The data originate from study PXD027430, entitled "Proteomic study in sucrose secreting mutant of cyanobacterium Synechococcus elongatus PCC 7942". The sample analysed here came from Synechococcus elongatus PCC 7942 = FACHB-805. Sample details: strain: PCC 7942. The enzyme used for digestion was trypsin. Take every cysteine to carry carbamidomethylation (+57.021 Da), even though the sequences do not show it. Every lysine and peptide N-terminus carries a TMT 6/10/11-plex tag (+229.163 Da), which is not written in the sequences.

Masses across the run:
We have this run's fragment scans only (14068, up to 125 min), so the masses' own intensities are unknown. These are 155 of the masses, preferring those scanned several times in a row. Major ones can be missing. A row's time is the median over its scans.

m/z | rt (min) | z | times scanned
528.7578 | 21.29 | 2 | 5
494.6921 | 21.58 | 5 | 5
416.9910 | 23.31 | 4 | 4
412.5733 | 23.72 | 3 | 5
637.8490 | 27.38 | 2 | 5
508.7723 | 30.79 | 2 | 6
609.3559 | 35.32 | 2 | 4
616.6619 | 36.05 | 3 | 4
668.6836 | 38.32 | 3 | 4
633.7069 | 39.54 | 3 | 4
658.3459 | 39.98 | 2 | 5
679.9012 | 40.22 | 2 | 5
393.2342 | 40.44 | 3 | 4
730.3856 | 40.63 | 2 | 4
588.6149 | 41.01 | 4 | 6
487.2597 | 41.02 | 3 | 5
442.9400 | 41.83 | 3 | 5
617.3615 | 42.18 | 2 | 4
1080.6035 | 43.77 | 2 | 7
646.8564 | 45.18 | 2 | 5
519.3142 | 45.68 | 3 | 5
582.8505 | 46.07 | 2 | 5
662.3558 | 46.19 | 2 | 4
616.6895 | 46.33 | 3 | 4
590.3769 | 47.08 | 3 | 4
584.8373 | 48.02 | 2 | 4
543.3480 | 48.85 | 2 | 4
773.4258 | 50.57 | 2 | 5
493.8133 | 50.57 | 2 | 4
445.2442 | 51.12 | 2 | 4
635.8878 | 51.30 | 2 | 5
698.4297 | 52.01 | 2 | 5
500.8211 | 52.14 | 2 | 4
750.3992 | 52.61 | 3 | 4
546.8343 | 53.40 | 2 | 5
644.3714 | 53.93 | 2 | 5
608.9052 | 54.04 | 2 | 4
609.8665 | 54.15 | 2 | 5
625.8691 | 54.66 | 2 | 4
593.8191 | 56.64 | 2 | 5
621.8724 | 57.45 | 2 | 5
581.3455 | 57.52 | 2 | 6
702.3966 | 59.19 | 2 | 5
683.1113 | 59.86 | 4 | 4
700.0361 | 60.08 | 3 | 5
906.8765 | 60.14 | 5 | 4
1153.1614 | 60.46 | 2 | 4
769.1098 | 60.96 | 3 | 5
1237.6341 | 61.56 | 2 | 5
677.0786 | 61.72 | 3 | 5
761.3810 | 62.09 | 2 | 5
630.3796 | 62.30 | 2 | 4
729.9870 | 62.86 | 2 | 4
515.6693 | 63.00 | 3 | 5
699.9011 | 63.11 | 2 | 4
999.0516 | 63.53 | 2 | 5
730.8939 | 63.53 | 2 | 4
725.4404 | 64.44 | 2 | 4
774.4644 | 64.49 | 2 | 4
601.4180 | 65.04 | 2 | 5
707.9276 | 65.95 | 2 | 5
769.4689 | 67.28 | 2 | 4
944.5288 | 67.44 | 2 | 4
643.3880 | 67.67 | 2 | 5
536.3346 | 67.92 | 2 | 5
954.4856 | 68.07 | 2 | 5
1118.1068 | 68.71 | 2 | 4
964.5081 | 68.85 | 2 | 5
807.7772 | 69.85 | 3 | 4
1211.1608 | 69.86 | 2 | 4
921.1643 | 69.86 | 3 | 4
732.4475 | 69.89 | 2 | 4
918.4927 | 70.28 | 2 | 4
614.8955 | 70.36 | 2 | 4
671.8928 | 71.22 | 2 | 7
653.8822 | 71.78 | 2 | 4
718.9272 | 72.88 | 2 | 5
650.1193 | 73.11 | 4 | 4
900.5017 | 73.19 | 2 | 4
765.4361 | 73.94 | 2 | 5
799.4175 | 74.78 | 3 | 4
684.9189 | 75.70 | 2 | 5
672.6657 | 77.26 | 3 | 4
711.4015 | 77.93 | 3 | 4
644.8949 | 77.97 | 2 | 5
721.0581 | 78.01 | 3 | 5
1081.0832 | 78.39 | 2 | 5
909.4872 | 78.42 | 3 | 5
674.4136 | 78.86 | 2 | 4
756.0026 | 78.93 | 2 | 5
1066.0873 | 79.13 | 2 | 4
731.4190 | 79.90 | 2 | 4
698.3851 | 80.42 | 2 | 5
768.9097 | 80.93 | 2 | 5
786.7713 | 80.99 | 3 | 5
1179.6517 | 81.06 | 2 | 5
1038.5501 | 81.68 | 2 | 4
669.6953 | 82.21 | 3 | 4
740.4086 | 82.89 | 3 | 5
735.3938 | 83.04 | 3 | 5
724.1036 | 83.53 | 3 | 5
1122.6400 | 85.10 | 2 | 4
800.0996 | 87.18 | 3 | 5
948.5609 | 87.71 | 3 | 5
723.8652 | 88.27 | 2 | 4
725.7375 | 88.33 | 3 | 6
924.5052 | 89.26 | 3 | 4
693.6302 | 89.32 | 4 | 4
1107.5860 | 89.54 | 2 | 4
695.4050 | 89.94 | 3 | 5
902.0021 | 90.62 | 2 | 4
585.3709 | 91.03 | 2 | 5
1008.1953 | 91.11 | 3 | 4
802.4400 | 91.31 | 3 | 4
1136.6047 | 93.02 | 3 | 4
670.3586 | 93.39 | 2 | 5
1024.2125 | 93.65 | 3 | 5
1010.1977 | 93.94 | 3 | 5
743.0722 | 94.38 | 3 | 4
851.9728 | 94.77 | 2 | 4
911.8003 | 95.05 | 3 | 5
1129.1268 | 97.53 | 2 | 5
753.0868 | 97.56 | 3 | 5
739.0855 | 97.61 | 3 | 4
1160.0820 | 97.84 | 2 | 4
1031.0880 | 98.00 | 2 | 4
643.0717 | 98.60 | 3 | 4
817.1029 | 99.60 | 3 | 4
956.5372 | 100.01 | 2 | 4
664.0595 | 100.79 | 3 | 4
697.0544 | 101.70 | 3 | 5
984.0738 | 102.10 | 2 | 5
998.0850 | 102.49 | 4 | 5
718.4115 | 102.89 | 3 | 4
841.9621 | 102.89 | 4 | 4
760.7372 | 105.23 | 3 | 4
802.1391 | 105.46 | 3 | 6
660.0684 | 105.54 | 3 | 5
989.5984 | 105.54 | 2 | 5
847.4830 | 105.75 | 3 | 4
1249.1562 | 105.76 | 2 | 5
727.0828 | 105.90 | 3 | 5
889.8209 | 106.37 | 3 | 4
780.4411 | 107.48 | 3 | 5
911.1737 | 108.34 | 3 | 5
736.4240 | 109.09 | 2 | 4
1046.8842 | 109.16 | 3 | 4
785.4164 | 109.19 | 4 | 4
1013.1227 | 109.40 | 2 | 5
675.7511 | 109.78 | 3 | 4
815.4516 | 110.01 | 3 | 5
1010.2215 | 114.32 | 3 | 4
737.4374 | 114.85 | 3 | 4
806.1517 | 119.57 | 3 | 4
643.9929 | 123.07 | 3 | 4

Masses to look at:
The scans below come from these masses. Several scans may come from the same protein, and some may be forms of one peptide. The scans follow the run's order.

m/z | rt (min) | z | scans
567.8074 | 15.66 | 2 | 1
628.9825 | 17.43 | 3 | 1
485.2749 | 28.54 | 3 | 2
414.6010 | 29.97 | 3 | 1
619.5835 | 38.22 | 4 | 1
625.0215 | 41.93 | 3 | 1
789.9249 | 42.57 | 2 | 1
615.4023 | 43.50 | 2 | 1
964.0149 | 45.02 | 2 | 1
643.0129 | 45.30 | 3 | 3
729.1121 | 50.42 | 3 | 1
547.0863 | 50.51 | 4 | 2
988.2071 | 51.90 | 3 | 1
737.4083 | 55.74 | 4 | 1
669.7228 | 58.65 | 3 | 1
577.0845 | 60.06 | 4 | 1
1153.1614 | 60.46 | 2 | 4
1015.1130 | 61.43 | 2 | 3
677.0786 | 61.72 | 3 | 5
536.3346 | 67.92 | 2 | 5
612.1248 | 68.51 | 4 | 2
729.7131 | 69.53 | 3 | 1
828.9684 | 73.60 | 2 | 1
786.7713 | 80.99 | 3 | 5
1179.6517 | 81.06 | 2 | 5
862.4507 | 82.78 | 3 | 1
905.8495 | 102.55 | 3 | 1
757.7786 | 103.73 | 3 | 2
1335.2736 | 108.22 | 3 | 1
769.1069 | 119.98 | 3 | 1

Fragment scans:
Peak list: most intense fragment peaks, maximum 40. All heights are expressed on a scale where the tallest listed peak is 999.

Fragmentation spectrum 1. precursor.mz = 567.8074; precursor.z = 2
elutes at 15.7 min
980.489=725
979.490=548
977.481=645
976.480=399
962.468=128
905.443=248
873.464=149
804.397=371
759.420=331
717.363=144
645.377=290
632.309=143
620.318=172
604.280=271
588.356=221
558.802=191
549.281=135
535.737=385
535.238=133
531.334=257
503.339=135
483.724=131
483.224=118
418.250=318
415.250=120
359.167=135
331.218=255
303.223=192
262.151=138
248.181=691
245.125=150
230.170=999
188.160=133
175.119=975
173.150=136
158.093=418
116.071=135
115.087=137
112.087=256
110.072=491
Interpreted peaks:
112.087,immonium R-NH3
158.093,y1-NH3
175.119,y1
230.170,whole tag
245.125,y2-NH3
262.151,y2
303.223,a1
331.218,b1
359.167,y3-NH3
418.250,b2
503.339,a3
531.334,b3
558.802,precursor-H2O++
588.356,b4
604.280,y6
645.377,b5
717.363,y7
759.420,b6
804.397,y8
873.464,b7
Putative IDs:
- TSLGGNNSR (secure)

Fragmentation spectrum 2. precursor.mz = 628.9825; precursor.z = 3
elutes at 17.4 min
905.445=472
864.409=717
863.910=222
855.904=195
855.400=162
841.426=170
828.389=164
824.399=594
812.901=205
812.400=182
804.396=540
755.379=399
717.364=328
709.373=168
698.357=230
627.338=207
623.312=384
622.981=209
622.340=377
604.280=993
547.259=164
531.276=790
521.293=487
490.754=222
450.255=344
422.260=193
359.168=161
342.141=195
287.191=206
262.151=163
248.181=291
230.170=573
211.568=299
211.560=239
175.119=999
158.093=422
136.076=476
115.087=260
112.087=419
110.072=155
Relative to scan 1, the neutral mass is about 750.33 Da heavier. The peaks in common include scan 1's y1, y2, y6, y7 and y8.
Interpreted peaks:
112.087,immonium R-NH3
136.076,immonium Y
158.093,y1-NH3
175.119,y1
230.170,whole tag
262.151,y2
287.191,b1
359.168,y3-NH3
422.260,a2
450.255,b2
490.754,b7++
521.293,b3
531.276,y10++
547.259,y5
604.280,y6
622.340,b4
622.981,precursor-H2O+++
623.312,precursor-NH3+++
698.357,b12++
709.373,b5
717.364,y7
755.379,b13++
804.396,y8
812.400,b14++
812.901,b14++ isotope
824.399,b6
905.445,y9
Putative IDs:
- GYATSDRTSLGGNNSR (secure)

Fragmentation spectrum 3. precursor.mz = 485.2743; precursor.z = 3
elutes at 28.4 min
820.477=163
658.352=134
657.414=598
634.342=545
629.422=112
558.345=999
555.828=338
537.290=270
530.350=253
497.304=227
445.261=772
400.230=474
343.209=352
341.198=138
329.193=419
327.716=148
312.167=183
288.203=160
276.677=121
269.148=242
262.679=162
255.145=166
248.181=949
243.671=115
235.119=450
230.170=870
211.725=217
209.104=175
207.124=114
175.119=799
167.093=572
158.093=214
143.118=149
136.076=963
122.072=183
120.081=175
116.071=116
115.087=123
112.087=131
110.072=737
Interpreted peaks:
110.072,immonium H
112.087,immonium R-NH3
136.076,immonium Y
158.093,y1-NH3
175.119,y1
207.124,int PH-CO
209.104,int HA
230.170,whole tag
235.119,int PH
269.148,y5++
312.167,y3-NH3
329.193,y3
400.230,y4
445.261,b2
530.350,a3
537.290,y5
558.345,b3
629.422,a4
634.342,y6
657.414,b4
820.477,b5
Putative IDs:
- SQLVYPHAPGR (secure)

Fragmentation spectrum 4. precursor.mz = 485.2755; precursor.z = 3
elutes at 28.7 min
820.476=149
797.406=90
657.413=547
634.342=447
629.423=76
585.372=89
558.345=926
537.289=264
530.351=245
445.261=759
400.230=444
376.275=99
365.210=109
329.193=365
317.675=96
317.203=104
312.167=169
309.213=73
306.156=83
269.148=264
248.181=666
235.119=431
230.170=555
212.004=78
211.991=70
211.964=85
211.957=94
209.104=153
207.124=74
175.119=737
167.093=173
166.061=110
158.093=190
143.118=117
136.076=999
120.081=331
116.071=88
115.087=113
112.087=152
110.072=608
Same precursor as scan 3 and at about the same time. Recurring here: that scan's b4, b5, y1, y3, y4, y5, y5++ and y6.
Interpreted peaks:
110.072,immonium H
112.087,immonium R-NH3
136.076,immonium Y
158.093,y1-NH3
175.119,y1
207.124,int PH-CO
209.104,int HA
230.170,whole tag
235.119,int PH
269.148,y5++
306.156,int PHA
312.167,y3-NH3
317.203,b1
317.675,y6++
329.193,y3
400.230,y4
445.261,b2
530.351,a3
537.289,y5
558.345,b3
629.423,a4
634.342,y6
657.413,b4
797.406,y7
820.476,b5
Putative IDs:
- SQLVYPHAPGR (secure)

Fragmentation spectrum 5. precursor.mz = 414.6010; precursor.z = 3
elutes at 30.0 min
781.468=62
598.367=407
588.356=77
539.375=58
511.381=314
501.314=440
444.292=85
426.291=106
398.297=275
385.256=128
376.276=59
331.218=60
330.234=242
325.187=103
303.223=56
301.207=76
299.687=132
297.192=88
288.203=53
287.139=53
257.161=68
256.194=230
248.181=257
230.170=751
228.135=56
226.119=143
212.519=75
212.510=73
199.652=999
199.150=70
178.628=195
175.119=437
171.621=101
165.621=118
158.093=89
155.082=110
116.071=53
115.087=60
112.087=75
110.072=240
Interpreted peaks:
112.087,immonium R-NH3
158.093,y1-NH3
175.119,y1
230.170,whole tag
288.203,y2
303.223,a1
331.218,b1
385.256,y3
426.291,b2-H2O
588.356,b4
781.468,y7-NH3
Putative IDs:
- TIGSIRPLR (secure)

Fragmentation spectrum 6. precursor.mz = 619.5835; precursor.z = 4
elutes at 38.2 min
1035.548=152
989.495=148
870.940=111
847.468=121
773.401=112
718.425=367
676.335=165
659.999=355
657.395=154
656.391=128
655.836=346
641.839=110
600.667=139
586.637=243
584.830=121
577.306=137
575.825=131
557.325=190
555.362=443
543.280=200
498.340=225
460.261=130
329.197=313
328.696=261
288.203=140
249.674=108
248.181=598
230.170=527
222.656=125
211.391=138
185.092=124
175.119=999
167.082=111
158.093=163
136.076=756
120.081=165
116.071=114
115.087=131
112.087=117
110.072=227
Interpreted peaks:
112.087,immonium R-NH3
136.076,immonium Y
158.093,y1-NH3
175.119,y1
230.170,whole tag
249.674,y4++
288.203,y2
460.261,b2
498.340,y4
543.280,b7-NH3++
555.362,y5
586.637,b13+++
600.667,y15+++
655.836,b9-NH3++
659.999,b15+++
676.335,b4
718.425,y6
847.468,y7
870.940,b13-NH3++
989.495,b15++
1035.548,y9
Putative IDs:
- TETDRNRPQISTEYGPLLR (secure)

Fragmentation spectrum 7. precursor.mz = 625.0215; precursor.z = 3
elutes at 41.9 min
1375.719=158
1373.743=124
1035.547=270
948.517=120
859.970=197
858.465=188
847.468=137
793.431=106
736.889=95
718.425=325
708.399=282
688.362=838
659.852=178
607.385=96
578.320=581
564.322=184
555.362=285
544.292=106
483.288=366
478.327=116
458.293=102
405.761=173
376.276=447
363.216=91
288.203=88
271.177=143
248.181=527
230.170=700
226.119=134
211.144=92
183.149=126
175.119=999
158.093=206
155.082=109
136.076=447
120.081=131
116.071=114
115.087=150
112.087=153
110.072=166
Against scan 6, the neutral mass is about 602.26 Da lighter. Shared peaks include scan 6's y1, y2, y5, y6, y7 and y9. Shifted by that mass, divided by the ion's charge: scan 6's b15++ to 688.362 (b10++ here).
Interpreted peaks:
112.087,immonium R-NH3
136.076,immonium Y
155.082,int GP
158.093,y1-NH3
175.119,y1
183.149,int PL-CO
211.144,int PL
226.119,int PQ
230.170,whole tag
271.177,y2-NH3
288.203,y2
363.216,b4++
483.288,b2-NH3
555.362,y5
578.320,b8++
659.852,b9++
688.362,b10++
708.399,b4-NH3
718.425,y6
736.889,b11++
793.431,b12++
847.468,y7
948.517,y8
1035.547,y9
1373.743,y12
1375.719,b10
Putative IDs:
- NRPQISTEYGPLLR (secure)

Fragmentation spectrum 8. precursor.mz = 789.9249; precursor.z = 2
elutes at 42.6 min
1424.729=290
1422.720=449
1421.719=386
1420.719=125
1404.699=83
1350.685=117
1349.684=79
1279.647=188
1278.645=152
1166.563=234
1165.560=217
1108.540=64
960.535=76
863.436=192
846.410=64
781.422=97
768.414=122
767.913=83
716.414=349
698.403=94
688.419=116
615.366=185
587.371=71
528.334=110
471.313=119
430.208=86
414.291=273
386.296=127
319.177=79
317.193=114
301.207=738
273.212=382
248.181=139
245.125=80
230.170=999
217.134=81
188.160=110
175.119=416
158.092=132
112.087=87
Interpreted peaks:
112.087,immonium R-NH3
158.092,y1-NH3
175.119,y1
230.170,whole tag
245.125,y2-NH3
273.212,a1
301.207,b1
386.296,a2
414.291,b2
430.208,int PFGQ
471.313,b3
528.334,b4
587.371,a5
615.366,b5
688.419,a6
698.403,b6-H2O
716.414,b6
846.410,y8-NH3
863.436,y8
960.535,b8
1108.540,y11
1165.560,y12
1166.563,y12 isotope
1278.645,y13
1279.647,y13 isotope
Putative IDs:
- ALGGSTPFGQTASR (secure)

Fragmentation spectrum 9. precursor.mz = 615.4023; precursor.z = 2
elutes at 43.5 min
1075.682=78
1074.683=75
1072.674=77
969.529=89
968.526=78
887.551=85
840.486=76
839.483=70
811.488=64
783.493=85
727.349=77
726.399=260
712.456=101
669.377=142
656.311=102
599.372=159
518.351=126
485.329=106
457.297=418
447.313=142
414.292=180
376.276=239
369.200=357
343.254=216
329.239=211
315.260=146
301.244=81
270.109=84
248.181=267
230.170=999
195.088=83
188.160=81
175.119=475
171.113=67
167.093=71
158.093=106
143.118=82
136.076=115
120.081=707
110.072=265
Interpreted peaks:
230.170,whole tag
315.260,a1
343.254,b1
376.276,y1
414.292,b2
447.313,y2
485.329,b3
518.351,y3
599.372,b4
712.456,b5
783.493,b6
887.551,y7
Putative IDs:
- LAANLAAK (secure)
Probable second peptide in the scan: VQPDGLEFAATDGHR, charge 3, m/z 614.65; its peaks: y1 175.119, y3 369.200, b2 457.297, y6 656.311, b4 669.377, b5 726.399, y7 727.349, b6 839.483, b7 968.526

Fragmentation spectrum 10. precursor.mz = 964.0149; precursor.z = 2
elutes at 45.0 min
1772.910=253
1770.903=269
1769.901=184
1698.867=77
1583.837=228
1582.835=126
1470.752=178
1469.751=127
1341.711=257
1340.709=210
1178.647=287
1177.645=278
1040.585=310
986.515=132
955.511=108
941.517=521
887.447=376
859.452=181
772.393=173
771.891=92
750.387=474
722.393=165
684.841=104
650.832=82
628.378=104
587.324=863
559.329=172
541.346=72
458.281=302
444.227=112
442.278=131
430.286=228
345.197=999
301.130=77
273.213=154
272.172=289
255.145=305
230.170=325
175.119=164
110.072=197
Interpreted peaks:
110.072,immonium H
175.119,y1
230.170,whole tag
255.145,y2-NH3
272.172,y2
301.130,int YH
345.197,b1
430.286,a2
442.278,y4
458.281,b2
541.346,y5
559.329,a3
587.324,b3
628.378,y6
684.841,b10-H2O++
722.393,a4
750.387,b4
771.891,b12++
859.452,a5
887.447,b5
941.517,y9
955.511,precursor-NH3++
986.515,b6
1040.585,y10
1177.645,y11
1178.647,y11 isotope
1340.709,y12
1341.711,y12 isotope
1469.751,y13
1470.752,y13 isotope
1582.835,y14
1583.837,y14 isotope
Putative IDs:
- DIEYHVGQQSVGLPR (secure)

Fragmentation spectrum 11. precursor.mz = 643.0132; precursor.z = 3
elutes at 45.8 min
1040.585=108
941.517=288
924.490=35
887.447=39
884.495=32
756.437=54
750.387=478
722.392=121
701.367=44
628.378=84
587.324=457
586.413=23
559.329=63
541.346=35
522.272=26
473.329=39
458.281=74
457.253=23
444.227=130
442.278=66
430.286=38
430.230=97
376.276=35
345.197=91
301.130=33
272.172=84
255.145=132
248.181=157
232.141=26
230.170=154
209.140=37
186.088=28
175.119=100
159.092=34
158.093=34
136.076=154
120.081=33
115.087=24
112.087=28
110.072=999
The same neutral mass as scan 10, in a different charge state. Recurring here: that scan's b5, y1, y2, y4, y5, y6, y9 and y10.
Interpreted peaks:
110.072,immonium H
112.087,immonium R-NH3
136.076,immonium Y
158.093,y1-NH3
175.119,y1
186.088,int GQ
230.170,whole tag
255.145,y2-NH3
272.172,y2
301.130,int YH
345.197,b1
430.286,a2
442.278,y4
444.227,b5++
458.281,b2
522.272,b7++
541.346,y5
559.329,a3
587.324,b3
628.378,y6
722.392,a4
750.387,b4
756.437,y7
884.495,y8
887.447,b5
924.490,y9-NH3
941.517,y9
1040.585,y10
Putative IDs:
- DIEYHVGQQSVGLPR (secure)

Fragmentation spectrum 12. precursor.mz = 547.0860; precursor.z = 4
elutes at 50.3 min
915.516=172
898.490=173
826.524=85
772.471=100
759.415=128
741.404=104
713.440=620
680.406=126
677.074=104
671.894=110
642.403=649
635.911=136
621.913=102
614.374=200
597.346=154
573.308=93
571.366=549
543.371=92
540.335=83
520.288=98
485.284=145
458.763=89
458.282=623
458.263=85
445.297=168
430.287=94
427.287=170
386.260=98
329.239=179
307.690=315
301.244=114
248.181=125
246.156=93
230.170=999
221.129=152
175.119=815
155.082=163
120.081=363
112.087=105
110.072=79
Interpreted peaks:
112.087,immonium R-NH3
120.081,immonium F
155.082,int PG
175.119,y1
230.170,whole tag
301.244,a1
307.690,y5++
329.239,b1
427.287,int SK-H2O
430.287,y3
445.297,int SK
458.263,y8++
458.282,b2
458.763,y8++ isotope
543.371,a3
571.366,b3
597.346,y5-NH3
614.374,y5
635.911,b8++
642.403,b4
671.894,y10-NH3++
680.406,y10++
713.440,b5
772.471,y12++
826.524,b6
898.490,y8-NH3
915.516,y8
Putative IDs:
- VEIAAISKPGFPSVRR (secure)

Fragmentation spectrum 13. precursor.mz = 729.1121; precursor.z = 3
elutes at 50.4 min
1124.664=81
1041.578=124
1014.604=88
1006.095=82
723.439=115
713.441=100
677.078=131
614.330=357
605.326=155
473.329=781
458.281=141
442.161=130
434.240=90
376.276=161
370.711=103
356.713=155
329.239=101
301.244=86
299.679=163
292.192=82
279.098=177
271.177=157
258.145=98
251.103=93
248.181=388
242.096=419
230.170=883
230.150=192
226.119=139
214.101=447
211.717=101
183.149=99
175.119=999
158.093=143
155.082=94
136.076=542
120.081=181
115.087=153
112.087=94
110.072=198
The same neutral mass as scan 12, at another charge and at about the same time. The peaks in common include scan 12's b1, b2, b5 and y1.
Interpreted peaks:
112.087,immonium R-NH3
120.081,immonium F
158.093,y1-NH3
175.119,y1
230.170,whole tag
301.244,a1
329.239,b1
458.281,b2
713.441,b5
723.439,precursor-NH3+++
Putative IDs:
- VEIAAISKPGFPSVRR (probable)

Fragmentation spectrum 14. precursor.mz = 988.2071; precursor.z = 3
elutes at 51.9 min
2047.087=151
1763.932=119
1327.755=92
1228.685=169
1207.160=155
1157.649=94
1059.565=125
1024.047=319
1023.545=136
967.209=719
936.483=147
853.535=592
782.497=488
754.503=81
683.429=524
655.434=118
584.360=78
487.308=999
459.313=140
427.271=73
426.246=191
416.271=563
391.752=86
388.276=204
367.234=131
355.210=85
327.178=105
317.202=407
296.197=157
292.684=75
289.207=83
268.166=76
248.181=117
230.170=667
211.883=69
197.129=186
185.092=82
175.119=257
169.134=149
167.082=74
Interpreted peaks:
167.082,int PS-H2O
169.134,int PV-CO
175.119,y1
185.092,int PS
197.129,int PV
230.170,whole tag
268.166,int VAP
289.207,a1
296.197,int PVV
317.202,b1
355.210,y3-CH4SO
367.234,int VAPV
388.276,a2
416.271,b2
426.246,y4-CH4SO
459.313,a3
487.308,b3
584.360,b4
655.434,a5
683.429,b5
754.503,a6
782.497,b6
853.535,b7
1157.649,y9-CH4SO
1228.685,b21-NH3++
1327.755,y11-CH4SO
Putative IDs:
- SVAPVVAPSVGTNYVASTKGEAPM[Oxidation]R (probable)

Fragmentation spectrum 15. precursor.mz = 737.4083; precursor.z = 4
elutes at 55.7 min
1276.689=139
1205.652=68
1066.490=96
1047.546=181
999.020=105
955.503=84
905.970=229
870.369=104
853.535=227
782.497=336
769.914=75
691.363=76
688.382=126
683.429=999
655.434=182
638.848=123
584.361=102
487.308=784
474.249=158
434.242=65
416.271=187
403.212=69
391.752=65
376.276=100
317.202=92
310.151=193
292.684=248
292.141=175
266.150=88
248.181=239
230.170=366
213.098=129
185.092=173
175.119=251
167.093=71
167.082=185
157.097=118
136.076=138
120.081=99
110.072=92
Against scan 14, the neutral mass is about 16.00 Da lighter. The peaks in common include scan 14's b1, b2, b3, b4, b5, b6, b7 and y1.
Interpreted peaks:
136.076,immonium Y
157.097,int VG
167.082,int PS-H2O
175.119,y1
185.092,int PS
230.170,whole tag
317.202,b1
403.212,y3
416.271,b2
474.249,y4
487.308,b3
584.361,b4
638.848,y10++
655.434,a5
683.429,b5
688.382,y11++
769.914,y12++
782.497,b6
853.535,b7
905.970,y15++
955.503,y16++
999.020,y17++
1047.546,y18++
1205.652,y9
1276.689,y10
Putative IDs:
- SVAPVVAPSVGTNYVASTKGEAPMR (secure)

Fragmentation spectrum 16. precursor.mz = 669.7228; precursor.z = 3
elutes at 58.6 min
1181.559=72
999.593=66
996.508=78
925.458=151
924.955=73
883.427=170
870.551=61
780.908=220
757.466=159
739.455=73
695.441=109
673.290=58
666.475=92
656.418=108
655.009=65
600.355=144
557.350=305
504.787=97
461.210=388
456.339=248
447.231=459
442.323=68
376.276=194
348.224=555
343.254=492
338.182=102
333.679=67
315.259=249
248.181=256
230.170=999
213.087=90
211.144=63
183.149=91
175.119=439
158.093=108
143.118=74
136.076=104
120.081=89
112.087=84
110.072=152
Interpreted peaks:
112.087,immonium R-NH3
136.076,immonium Y
230.170,whole tag
315.259,a1
343.254,b1
348.224,y3++
376.276,y1
442.323,b2
504.787,y6++
557.350,b3
656.418,b4
695.441,y3
739.455,b5-H2O
757.466,b5
870.551,b6
999.593,b7
Putative IDs:
- LVDVTLETPDYRK (secure)
Probable second peptide in the scan: ILPIPDGNDR, charge 2, m/z 669.88; its peaks: y1 175.119, b2 456.339, y4 461.210, b4 666.475, y6 673.290, y8 883.427, y9 996.508

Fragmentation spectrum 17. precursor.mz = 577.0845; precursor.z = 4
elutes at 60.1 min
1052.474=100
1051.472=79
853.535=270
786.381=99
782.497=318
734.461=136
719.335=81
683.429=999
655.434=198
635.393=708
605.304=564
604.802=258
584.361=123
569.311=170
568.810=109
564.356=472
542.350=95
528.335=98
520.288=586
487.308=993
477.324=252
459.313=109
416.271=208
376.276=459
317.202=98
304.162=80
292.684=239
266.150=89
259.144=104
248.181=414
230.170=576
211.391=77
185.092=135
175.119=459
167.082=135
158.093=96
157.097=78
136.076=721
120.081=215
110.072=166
Relative to scan 15, this peptide measures about 641.30 Da lighter. Shared peaks include that scan's b1, b2, b3, b4, b5, b6 and b7. Shifted by that mass: that scan's y9 to 564.356 (y3 here), y10 to 635.393 (y4 here).
Interpreted peaks:
136.076,immonium Y
157.097,int VG
167.082,int PS-H2O
185.092,int PS
230.170,whole tag
317.202,b1
376.276,y1
416.271,b2
459.313,a3
477.324,y2
487.308,b3
564.356,y3
584.361,b4
635.393,y4
655.434,a5
683.429,b5
734.461,y5
782.497,b6
853.535,b7
Putative IDs:
- SVAPVVAPSVGTNYVASTK (secure)

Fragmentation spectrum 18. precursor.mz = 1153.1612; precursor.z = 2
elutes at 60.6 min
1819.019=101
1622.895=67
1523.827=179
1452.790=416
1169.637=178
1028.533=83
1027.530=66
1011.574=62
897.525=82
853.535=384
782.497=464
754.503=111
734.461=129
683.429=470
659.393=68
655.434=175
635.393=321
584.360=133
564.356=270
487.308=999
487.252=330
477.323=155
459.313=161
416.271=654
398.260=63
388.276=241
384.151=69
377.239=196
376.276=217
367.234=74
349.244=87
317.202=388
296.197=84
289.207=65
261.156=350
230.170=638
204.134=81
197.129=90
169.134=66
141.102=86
Same neutral mass as scan 17, in a different charge state. The peaks in common include that scan's b5, b6, b7, y1, y2, y3, y4 and y5.
Interpreted peaks:
169.134,int PV-CO
197.129,int PV
230.170,whole tag
289.207,a1
296.197,int PVV
317.202,b1
367.234,int VAPV
376.276,y1
388.276,a2
398.260,b2-H2O
416.271,b2
459.313,a3
477.323,y2
487.308,b3
564.356,y3
584.360,b4
635.393,y4
655.434,a5
683.429,b5
734.461,y5
754.503,a6
782.497,b6
853.535,b7
897.525,y6
1011.574,y7
1169.637,y9
1452.790,y12
1523.827,y13
1622.895,y14
1819.019,y16
Putative IDs:
- SVAPVVAPSVGTNYVASTK (secure)

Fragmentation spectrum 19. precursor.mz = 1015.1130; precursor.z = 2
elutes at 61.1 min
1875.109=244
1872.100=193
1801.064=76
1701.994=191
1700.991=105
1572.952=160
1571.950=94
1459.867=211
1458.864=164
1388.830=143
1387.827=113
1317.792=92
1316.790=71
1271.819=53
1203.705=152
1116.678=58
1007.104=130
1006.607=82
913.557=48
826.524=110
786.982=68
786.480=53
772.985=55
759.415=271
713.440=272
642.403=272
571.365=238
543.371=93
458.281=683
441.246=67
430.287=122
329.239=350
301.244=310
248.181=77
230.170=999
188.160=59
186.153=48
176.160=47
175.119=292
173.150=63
Relative to scan 13, this peptide measures about 156.10 Da lighter. The peaks in common include that scan's b1, b2, b5 and y1.
Interpreted peaks:
175.119,y1
230.170,whole tag
301.244,a1
329.239,b1
430.287,a2
441.246,y4-NH3
458.281,b2
543.371,a3
571.365,b3
642.403,b4
713.440,b5
759.415,y7
786.480,b11++
786.982,b11++ isotope
826.524,b6
913.557,b7
1006.607,precursor-NH3++
1007.104,precursor-NH3++ isotope
1116.678,y8
1203.705,y9
1316.790,y10
1317.792,y10 isotope
1387.827,y11
1388.830,y11 isotope
1458.864,y12
1459.867,y12 isotope
1571.950,b11
1572.952,b11 isotope
1700.991,y14
1701.994,y14 isotope
Putative IDs:
- VEIAAISKPGFPSVR (secure)

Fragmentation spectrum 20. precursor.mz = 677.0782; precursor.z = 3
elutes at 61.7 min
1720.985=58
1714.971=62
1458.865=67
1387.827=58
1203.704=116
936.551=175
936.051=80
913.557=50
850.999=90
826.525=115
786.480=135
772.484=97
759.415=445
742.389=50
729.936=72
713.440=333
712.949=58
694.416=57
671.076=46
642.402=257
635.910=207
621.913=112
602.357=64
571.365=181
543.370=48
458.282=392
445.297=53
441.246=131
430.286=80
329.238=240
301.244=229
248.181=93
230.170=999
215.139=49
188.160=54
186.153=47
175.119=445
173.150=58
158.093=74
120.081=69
The same neutral mass as scan 19, at another charge. The peaks in common include scan 19's b6, b7, b11++, y1, y7, y9, y11 and y12.
Interpreted peaks:
120.081,immonium F
158.093,y1-NH3
175.119,y1
230.170,whole tag
301.244,a1
329.238,b1
430.286,a2
441.246,y4-NH3
445.297,int SK
458.282,b2
543.370,a3
571.365,b3
602.357,y9++
635.910,b8++
642.402,b4
671.076,precursor-H2O+++
694.416,y11++
712.949,b10++
713.440,b5
729.936,y12++
742.389,y7-NH3
759.415,y7
786.480,b11++
826.525,b6
850.999,y14++
913.557,b7
1203.704,y9
1387.827,y11
1458.865,y12
Putative IDs:
- VEIAAISKPGFPSVR (secure)

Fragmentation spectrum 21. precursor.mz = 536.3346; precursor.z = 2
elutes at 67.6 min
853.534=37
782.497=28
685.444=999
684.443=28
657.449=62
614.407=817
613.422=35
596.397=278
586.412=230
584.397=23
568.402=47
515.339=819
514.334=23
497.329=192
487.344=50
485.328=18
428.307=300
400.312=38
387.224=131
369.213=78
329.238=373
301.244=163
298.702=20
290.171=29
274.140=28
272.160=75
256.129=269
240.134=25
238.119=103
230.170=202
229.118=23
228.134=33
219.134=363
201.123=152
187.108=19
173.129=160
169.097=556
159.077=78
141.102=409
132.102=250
Interpreted peaks:
132.102,y1
141.102,int AP-CO
159.077,int AS
169.097,int AP
187.108,int VS
201.123,y2-H2O
219.134,y2
230.170,whole tag
238.119,int PAS-H2O
240.134,int APA
256.129,int PAS
272.160,y3-H2O
290.171,y3
301.244,a1
329.238,b1
369.213,y4-H2O
387.224,y4
400.312,a2
428.307,b2
487.344,a3
497.329,b3-H2O
515.339,b3
586.412,a4
596.397,b4-H2O
614.407,b4
657.449,a5
685.444,b5
782.497,b6
853.534,b7
Putative IDs:
- VVSVAPASL (secure)

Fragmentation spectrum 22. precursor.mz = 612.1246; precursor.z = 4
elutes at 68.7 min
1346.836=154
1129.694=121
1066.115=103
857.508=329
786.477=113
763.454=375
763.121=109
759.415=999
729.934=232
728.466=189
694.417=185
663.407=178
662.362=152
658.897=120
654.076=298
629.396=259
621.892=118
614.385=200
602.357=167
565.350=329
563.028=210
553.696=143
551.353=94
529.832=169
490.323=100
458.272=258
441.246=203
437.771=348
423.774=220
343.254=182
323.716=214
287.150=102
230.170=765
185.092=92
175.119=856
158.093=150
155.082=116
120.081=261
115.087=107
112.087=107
Relative to scan 20, this peptide measures about 416.26 Da heavier. The peaks in common include that scan's y1, y7, y9++, y11++ and y12++. Moved by the same mass: scan 20's b5 to 1129.694 (b8 here).
Interpreted peaks:
112.087,immonium R-NH3
120.081,immonium F
155.082,int PG
158.093,y1-NH3
175.119,y1
185.092,int PS
230.170,whole tag
323.716,b3++
343.254,b1
437.771,b5++
441.246,y4-NH3
458.272,y4
490.323,b2
529.832,b7++
563.028,b11+++
565.350,b8++
602.357,y9++
614.385,b13+++
621.892,b9++
629.396,b3-NH3
658.897,y10++
662.362,y6
663.407,b14+++
694.417,y11++
728.466,b4-NH3
729.934,y12++
759.415,y7
786.477,y13++
857.508,b5-NH3
1129.694,b8
Putative IDs:
- IFRVEIAAISKPGFPSVR (secure)

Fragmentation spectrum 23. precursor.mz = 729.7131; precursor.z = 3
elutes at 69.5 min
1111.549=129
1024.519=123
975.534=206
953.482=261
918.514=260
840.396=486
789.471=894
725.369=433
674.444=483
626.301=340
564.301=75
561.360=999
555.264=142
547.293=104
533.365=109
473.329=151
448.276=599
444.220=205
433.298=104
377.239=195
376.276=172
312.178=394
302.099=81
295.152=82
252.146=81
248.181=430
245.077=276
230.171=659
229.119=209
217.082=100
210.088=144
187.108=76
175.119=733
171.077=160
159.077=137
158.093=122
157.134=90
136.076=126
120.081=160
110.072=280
Interpreted peaks:
110.072,immonium H
120.081,immonium F
158.093,y1-NH3
159.077,int GT
175.119,y1
217.082,int DE-CO
229.119,int LD
230.171,whole tag
245.077,int DE
295.152,y2-NH3
302.099,int DEG
312.178,y2
377.239,b1
448.276,b2
533.365,a3
555.264,y4
561.360,b3
626.301,y5
674.444,b4
725.369,y6
789.471,b5
840.396,y7
918.514,b6
953.482,y8
975.534,b7
1024.519,y9
1111.549,y10
Putative IDs:
- FAILDEGTSALDVANEHR (secure)

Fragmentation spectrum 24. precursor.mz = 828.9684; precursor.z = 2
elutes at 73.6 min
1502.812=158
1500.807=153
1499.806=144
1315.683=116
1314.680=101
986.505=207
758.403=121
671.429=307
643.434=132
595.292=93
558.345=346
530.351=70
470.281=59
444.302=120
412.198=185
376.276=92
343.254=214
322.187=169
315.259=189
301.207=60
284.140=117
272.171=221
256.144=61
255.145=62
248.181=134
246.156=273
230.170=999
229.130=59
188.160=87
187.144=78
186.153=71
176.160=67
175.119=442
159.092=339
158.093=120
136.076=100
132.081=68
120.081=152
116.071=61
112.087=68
Interpreted peaks:
112.087,immonium R-NH3
158.093,y1-NH3
159.092,immonium W
175.119,y1
229.130,y2-NH3
230.170,whole tag
246.156,y2
256.144,int PW-CO
284.140,int PW
315.259,a1
343.254,b1
412.198,int PWQ
444.302,b2
530.351,a3
558.345,b3
643.434,a4
671.429,b4
986.505,y8
1314.680,y11
1315.683,y11 isotope
Putative IDs:
- LTNLPWQLSEAR (secure)

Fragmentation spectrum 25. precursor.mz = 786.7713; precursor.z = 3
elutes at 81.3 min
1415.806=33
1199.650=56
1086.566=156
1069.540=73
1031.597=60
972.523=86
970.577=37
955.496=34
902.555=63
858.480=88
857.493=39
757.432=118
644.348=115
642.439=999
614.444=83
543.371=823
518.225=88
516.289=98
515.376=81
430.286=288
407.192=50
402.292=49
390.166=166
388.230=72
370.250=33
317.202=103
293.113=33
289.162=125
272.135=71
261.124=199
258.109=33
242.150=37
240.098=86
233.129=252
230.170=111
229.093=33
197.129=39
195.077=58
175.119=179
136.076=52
Interpreted peaks:
136.076,immonium Y
175.119,y1
197.129,int VP
229.093,int NN
230.170,whole tag
233.129,int PY-CO
240.098,int EQ-H2O
242.150,int QL
258.109,int EQ
261.124,int PY
272.135,y2-NH3
289.162,y2
293.113,int YE
317.202,b1
388.230,y3
390.166,int PYE
402.292,a2
430.286,b2
515.376,a3
516.289,y4
518.225,int PYEQ
543.371,b3
614.444,a4
642.439,b4
644.348,y5
757.432,y6
858.480,y7
902.555,b6
955.496,y8-NH3
972.523,y8
1031.597,b7
1069.540,y9-NH3
1086.566,y9
1199.650,y10
Putative IDs:
- SLLVPYEQLNNTLQQVNR (secure)

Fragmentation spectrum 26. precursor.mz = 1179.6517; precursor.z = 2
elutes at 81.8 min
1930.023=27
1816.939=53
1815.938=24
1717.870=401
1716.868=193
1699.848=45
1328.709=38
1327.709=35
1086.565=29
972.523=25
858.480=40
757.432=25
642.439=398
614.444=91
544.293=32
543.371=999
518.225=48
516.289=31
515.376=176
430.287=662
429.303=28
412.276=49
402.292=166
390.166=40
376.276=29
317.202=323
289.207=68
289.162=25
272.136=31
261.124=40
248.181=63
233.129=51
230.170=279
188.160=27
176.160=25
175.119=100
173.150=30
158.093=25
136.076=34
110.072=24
The same neutral mass as scan 25, in a different charge state and at about the same time. The peaks in common include that scan's b4, y1, y2, y4, y6, y7, y8 and y9.
Interpreted peaks:
136.076,immonium Y
158.093,y1-NH3
175.119,y1
230.170,whole tag
233.129,int PY-CO
261.124,int PY
272.136,y2-NH3
289.162,y2
289.207,a1
317.202,b1
390.166,int PYE
402.292,a2
412.276,b2-H2O
430.287,b2
515.376,a3
516.289,y4
518.225,int PYEQ
543.371,b3
614.444,a4
642.439,b4
757.432,y6
858.480,y7
972.523,y8
1086.565,y9
1327.709,y11
1328.709,y11 isotope
1699.848,y14-NH3
1716.868,y14
1815.938,y15
Putative IDs:
- SLLVPYEQLNNTLQQVNR (secure)

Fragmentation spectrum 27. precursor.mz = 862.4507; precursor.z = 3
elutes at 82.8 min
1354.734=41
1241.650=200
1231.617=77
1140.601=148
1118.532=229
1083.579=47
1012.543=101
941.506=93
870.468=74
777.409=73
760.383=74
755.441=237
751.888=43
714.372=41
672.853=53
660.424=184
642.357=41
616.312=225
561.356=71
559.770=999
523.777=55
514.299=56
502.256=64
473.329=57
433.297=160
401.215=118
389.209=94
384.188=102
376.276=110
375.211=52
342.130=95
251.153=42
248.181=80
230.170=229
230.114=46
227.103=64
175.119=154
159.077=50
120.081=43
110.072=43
Interpreted peaks:
120.081,immonium F
159.077,int TG
175.119,y1
227.103,int EP
230.114,int TGA
230.170,whole tag
251.153,b2++
342.130,int PED
384.188,y3-NH3
389.209,b4++
401.215,y3
502.256,b6++
514.299,y4
559.770,b7++
616.312,b8++
642.357,y5
672.853,b9++
714.372,b10-H2O++
751.888,b11++
755.441,y6
760.383,b4-NH3
777.409,b4
870.468,y7
941.506,y8
1012.543,y9
1083.579,y10
1118.532,b7
1140.601,y11
1231.617,b8
1241.650,y12
1354.734,y13
Putative IDs:
- RDFEPEDLITGAAADLQLPER (secure)

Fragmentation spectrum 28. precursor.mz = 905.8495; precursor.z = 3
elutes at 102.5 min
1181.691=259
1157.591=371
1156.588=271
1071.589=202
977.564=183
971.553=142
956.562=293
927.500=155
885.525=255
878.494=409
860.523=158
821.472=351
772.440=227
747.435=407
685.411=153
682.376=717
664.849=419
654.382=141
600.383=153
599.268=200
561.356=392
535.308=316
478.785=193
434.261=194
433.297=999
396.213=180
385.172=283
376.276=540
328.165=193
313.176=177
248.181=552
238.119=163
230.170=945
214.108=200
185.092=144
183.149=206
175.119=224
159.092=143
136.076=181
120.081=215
Interpreted peaks:
120.081,immonium F
230.170,whole tag
376.276,y1
433.297,y2
685.411,b4
772.440,b5
821.472,y6
878.494,y7
885.525,b6
956.562,b7
977.564,y8
1071.589,b8
Putative IDs:
- DLNLSLADQEALLIVGPSGFGK (probable)
Probable second peptide in the scan: ASFFPFTEPSAEVDVLWQGK, charge 3, m/z 905.15; its peaks: b3 535.308, y3 561.356, b4 682.376, y4 747.435, y5 860.523, b8 1156.588

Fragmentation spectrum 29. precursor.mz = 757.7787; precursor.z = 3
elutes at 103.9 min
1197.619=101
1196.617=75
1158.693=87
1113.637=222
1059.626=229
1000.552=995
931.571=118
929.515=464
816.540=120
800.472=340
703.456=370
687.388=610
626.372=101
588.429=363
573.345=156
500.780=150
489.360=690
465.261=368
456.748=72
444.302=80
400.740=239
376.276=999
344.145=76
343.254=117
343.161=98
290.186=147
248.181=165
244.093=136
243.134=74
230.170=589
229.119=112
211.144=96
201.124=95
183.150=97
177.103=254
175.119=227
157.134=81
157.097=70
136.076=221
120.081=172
Interpreted peaks:
157.097,int VG
201.124,int DL-CO
229.119,int DL
230.170,whole tag
243.134,int LE
244.093,int EN
343.161,int VGAD
343.254,b1
344.145,int DLD
376.276,y1
444.302,b2
489.360,y2
573.345,b3
588.429,y3
687.388,b4
703.456,y4
800.472,b5
816.540,y5
929.515,b6
931.571,y6
1000.552,b7
1059.626,y8
1113.637,b8
1158.693,y9
Putative IDs:
- ITENLEAIVGADLDVLK (secure)

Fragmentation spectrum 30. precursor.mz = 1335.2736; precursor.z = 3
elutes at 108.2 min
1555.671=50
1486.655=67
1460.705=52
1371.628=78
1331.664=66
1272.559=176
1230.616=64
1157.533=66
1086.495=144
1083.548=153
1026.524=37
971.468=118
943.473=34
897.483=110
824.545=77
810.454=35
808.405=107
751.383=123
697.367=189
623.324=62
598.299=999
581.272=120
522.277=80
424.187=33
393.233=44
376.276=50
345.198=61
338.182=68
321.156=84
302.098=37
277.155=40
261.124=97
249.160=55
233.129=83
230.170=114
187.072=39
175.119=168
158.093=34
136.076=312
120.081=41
Interpreted peaks:
120.081,immonium F
136.076,immonium Y
158.093,y1-NH3
175.119,y1
187.072,int DA
230.170,whole tag
233.129,int PY-CO
249.160,int YI-CO
261.124,int PY
277.155,int YI
302.098,int DAD
321.156,y2-NH3
338.182,y2
393.233,b1
424.187,int PYY
522.277,b2
581.272,y4-NH3
598.299,y4
623.324,b3
697.367,y5
751.383,b4
808.405,b5
810.454,y6
897.483,y7
943.473,a6
971.468,b6
1026.524,y8
1083.548,y9
1086.495,b7
1157.533,b8
1230.616,y10
1272.559,b9
1331.664,y11
1371.628,b10
1460.705,y12
1486.655,b11
1555.671,b12-H2O
Putative IDs:
- YETQGYDADVDSYIDSSEYLETFGESIVPYYR (secure)

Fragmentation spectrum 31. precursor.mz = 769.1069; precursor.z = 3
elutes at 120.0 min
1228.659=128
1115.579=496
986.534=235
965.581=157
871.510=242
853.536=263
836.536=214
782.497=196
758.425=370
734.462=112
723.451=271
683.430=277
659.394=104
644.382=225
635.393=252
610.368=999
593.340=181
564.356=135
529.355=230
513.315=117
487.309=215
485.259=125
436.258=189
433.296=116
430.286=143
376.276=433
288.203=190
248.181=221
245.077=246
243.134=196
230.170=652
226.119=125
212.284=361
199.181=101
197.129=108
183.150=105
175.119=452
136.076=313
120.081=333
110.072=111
Same neutral mass as scan 18, in a different charge state, but 59 min later. The peaks in common include that scan's b3, b5, b6, b7, y1, y3, y4 and y5.
Interpreted peaks:
136.076,immonium Y
230.170,whole tag
376.276,y1
487.309,b3
564.356,y3
635.393,y4
683.430,b5
734.462,y5
782.497,b6
853.536,b7
Putative IDs:
- SVAPVVAPSVGTNYVASTK (probable)

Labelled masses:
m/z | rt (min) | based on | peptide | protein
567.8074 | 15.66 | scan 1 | TSLGGNNSR | Phycobilisome rod linker polypeptide (Q31PD9)
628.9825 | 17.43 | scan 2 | GYATSDRTSLGGNNSR | Phycobilisome rod linker polypeptide (Q31PD9)
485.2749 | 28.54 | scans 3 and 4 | SQLVYPHAPGR | ATPase (Q31QL5)
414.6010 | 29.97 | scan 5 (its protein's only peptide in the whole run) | TIGSIRPLR | ago (rests on one peptide)
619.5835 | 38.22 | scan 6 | TETDRNRPQISTEYGPLLR | ATPase (Q31QL5)
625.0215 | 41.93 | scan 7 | NRPQISTEYGPLLR | ATPase (Q31QL5)
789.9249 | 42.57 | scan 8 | ALGGSTPFGQTASR | Phycobilisome rod linker polypeptide (Q31PD9)
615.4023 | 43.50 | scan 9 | LAANLAAK | Phycobilisome rod linker polypeptide (Q31PD9)
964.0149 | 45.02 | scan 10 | DIEYHVGQQSVGLPR | Phycobilisome rod linker polypeptide (Q31PD9)
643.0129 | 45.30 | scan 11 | DIEYHVGQQSVGLPR | Phycobilisome rod linker polypeptide (Q31PD9)
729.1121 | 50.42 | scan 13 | VEIAAISKPGFPSVRR | Phycobilisome rod linker polypeptide (Q31PD9)
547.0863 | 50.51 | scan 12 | VEIAAISKPGFPSVRR | Phycobilisome rod linker polypeptide (Q31PD9)
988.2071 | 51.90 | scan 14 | SVAPVVAPSVGTNYVASTKGEAPM[Oxidation]R | Phycobilisome rod linker polypeptide (Q31PD9)
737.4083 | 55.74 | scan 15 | SVAPVVAPSVGTNYVASTKGEAPMR | Phycobilisome rod linker polypeptide (Q31PD9)
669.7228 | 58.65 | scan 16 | LVDVTLETPDYRK | ATPase (Q31QL5)
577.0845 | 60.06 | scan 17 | SVAPVVAPSVGTNYVASTK | Phycobilisome rod linker polypeptide (Q31PD9)
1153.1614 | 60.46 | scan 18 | SVAPVVAPSVGTNYVASTK | Phycobilisome rod linker polypeptide (Q31PD9)
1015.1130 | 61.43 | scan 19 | VEIAAISKPGFPSVR | Phycobilisome rod linker polypeptide (Q31PD9)
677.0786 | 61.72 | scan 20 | VEIAAISKPGFPSVR | Phycobilisome rod linker polypeptide (Q31PD9)
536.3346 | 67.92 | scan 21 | VVSVAPASL | Phycobilisome rod linker polypeptide (Q31PD9)
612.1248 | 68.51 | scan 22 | IFRVEIAAISKPGFPSVR | Phycobilisome rod linker polypeptide (Q31PD9)
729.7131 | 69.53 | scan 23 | FAILDEGTSALDVANEHR | ATPase (Q31QL5)
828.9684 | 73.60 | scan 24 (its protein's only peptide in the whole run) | LTNLPWQLSEAR | glk (rests on one peptide)
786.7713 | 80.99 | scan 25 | SLLVPYEQLNNTLQQVNR | Phycobilisome rod linker polypeptide (Q31PD9)
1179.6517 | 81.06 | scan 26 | SLLVPYEQLNNTLQQVNR | Phycobilisome rod linker polypeptide (Q31PD9)
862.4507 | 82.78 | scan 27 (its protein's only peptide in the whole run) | RDFEPEDLITGAAADLQLPER | NADH-quinone oxidoreductase subunit J (Q31NJ4) (rests on one peptide)
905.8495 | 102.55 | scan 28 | DLNLSLADQEALLIVGPSGFGK | ATPase (Q31QL5)
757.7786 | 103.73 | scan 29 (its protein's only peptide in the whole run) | ITENLEAIVGADLDVLK | Chloramphenicol O-acetyltransferase (Q31QD3) (rests on one peptide)
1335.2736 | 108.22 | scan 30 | YETQGYDADVDSYIDSSEYLETFGESIVPYYR | Phycobilisome rod linker polypeptide (Q31PD9)
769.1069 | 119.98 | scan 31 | SVAPVVAPSVGTNYVASTK | Phycobilisome rod linker polypeptide (Q31PD9)

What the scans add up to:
- Scans 1, 2, 8, 9, 10, 11, 12, 13, 14, 15, 17, 18, 19, 20, 21, 22, 25, 26, 30 and 31: 13 peptides of Phycobilisome rod linker polypeptide (Synpcc7942_1050, Q31PD9). These scans cover residues 121-167, 174-255, 259-276 and 281-289 of its 289 residues.
- Scans 3, 4, 6, 7, 16, 23 and 28: 6 peptides of ATPase (Synpcc7942_0622, Q31QL5). These scans cover residues 434-465, 470-491, 533-543 and 599-616 of its 665 residues.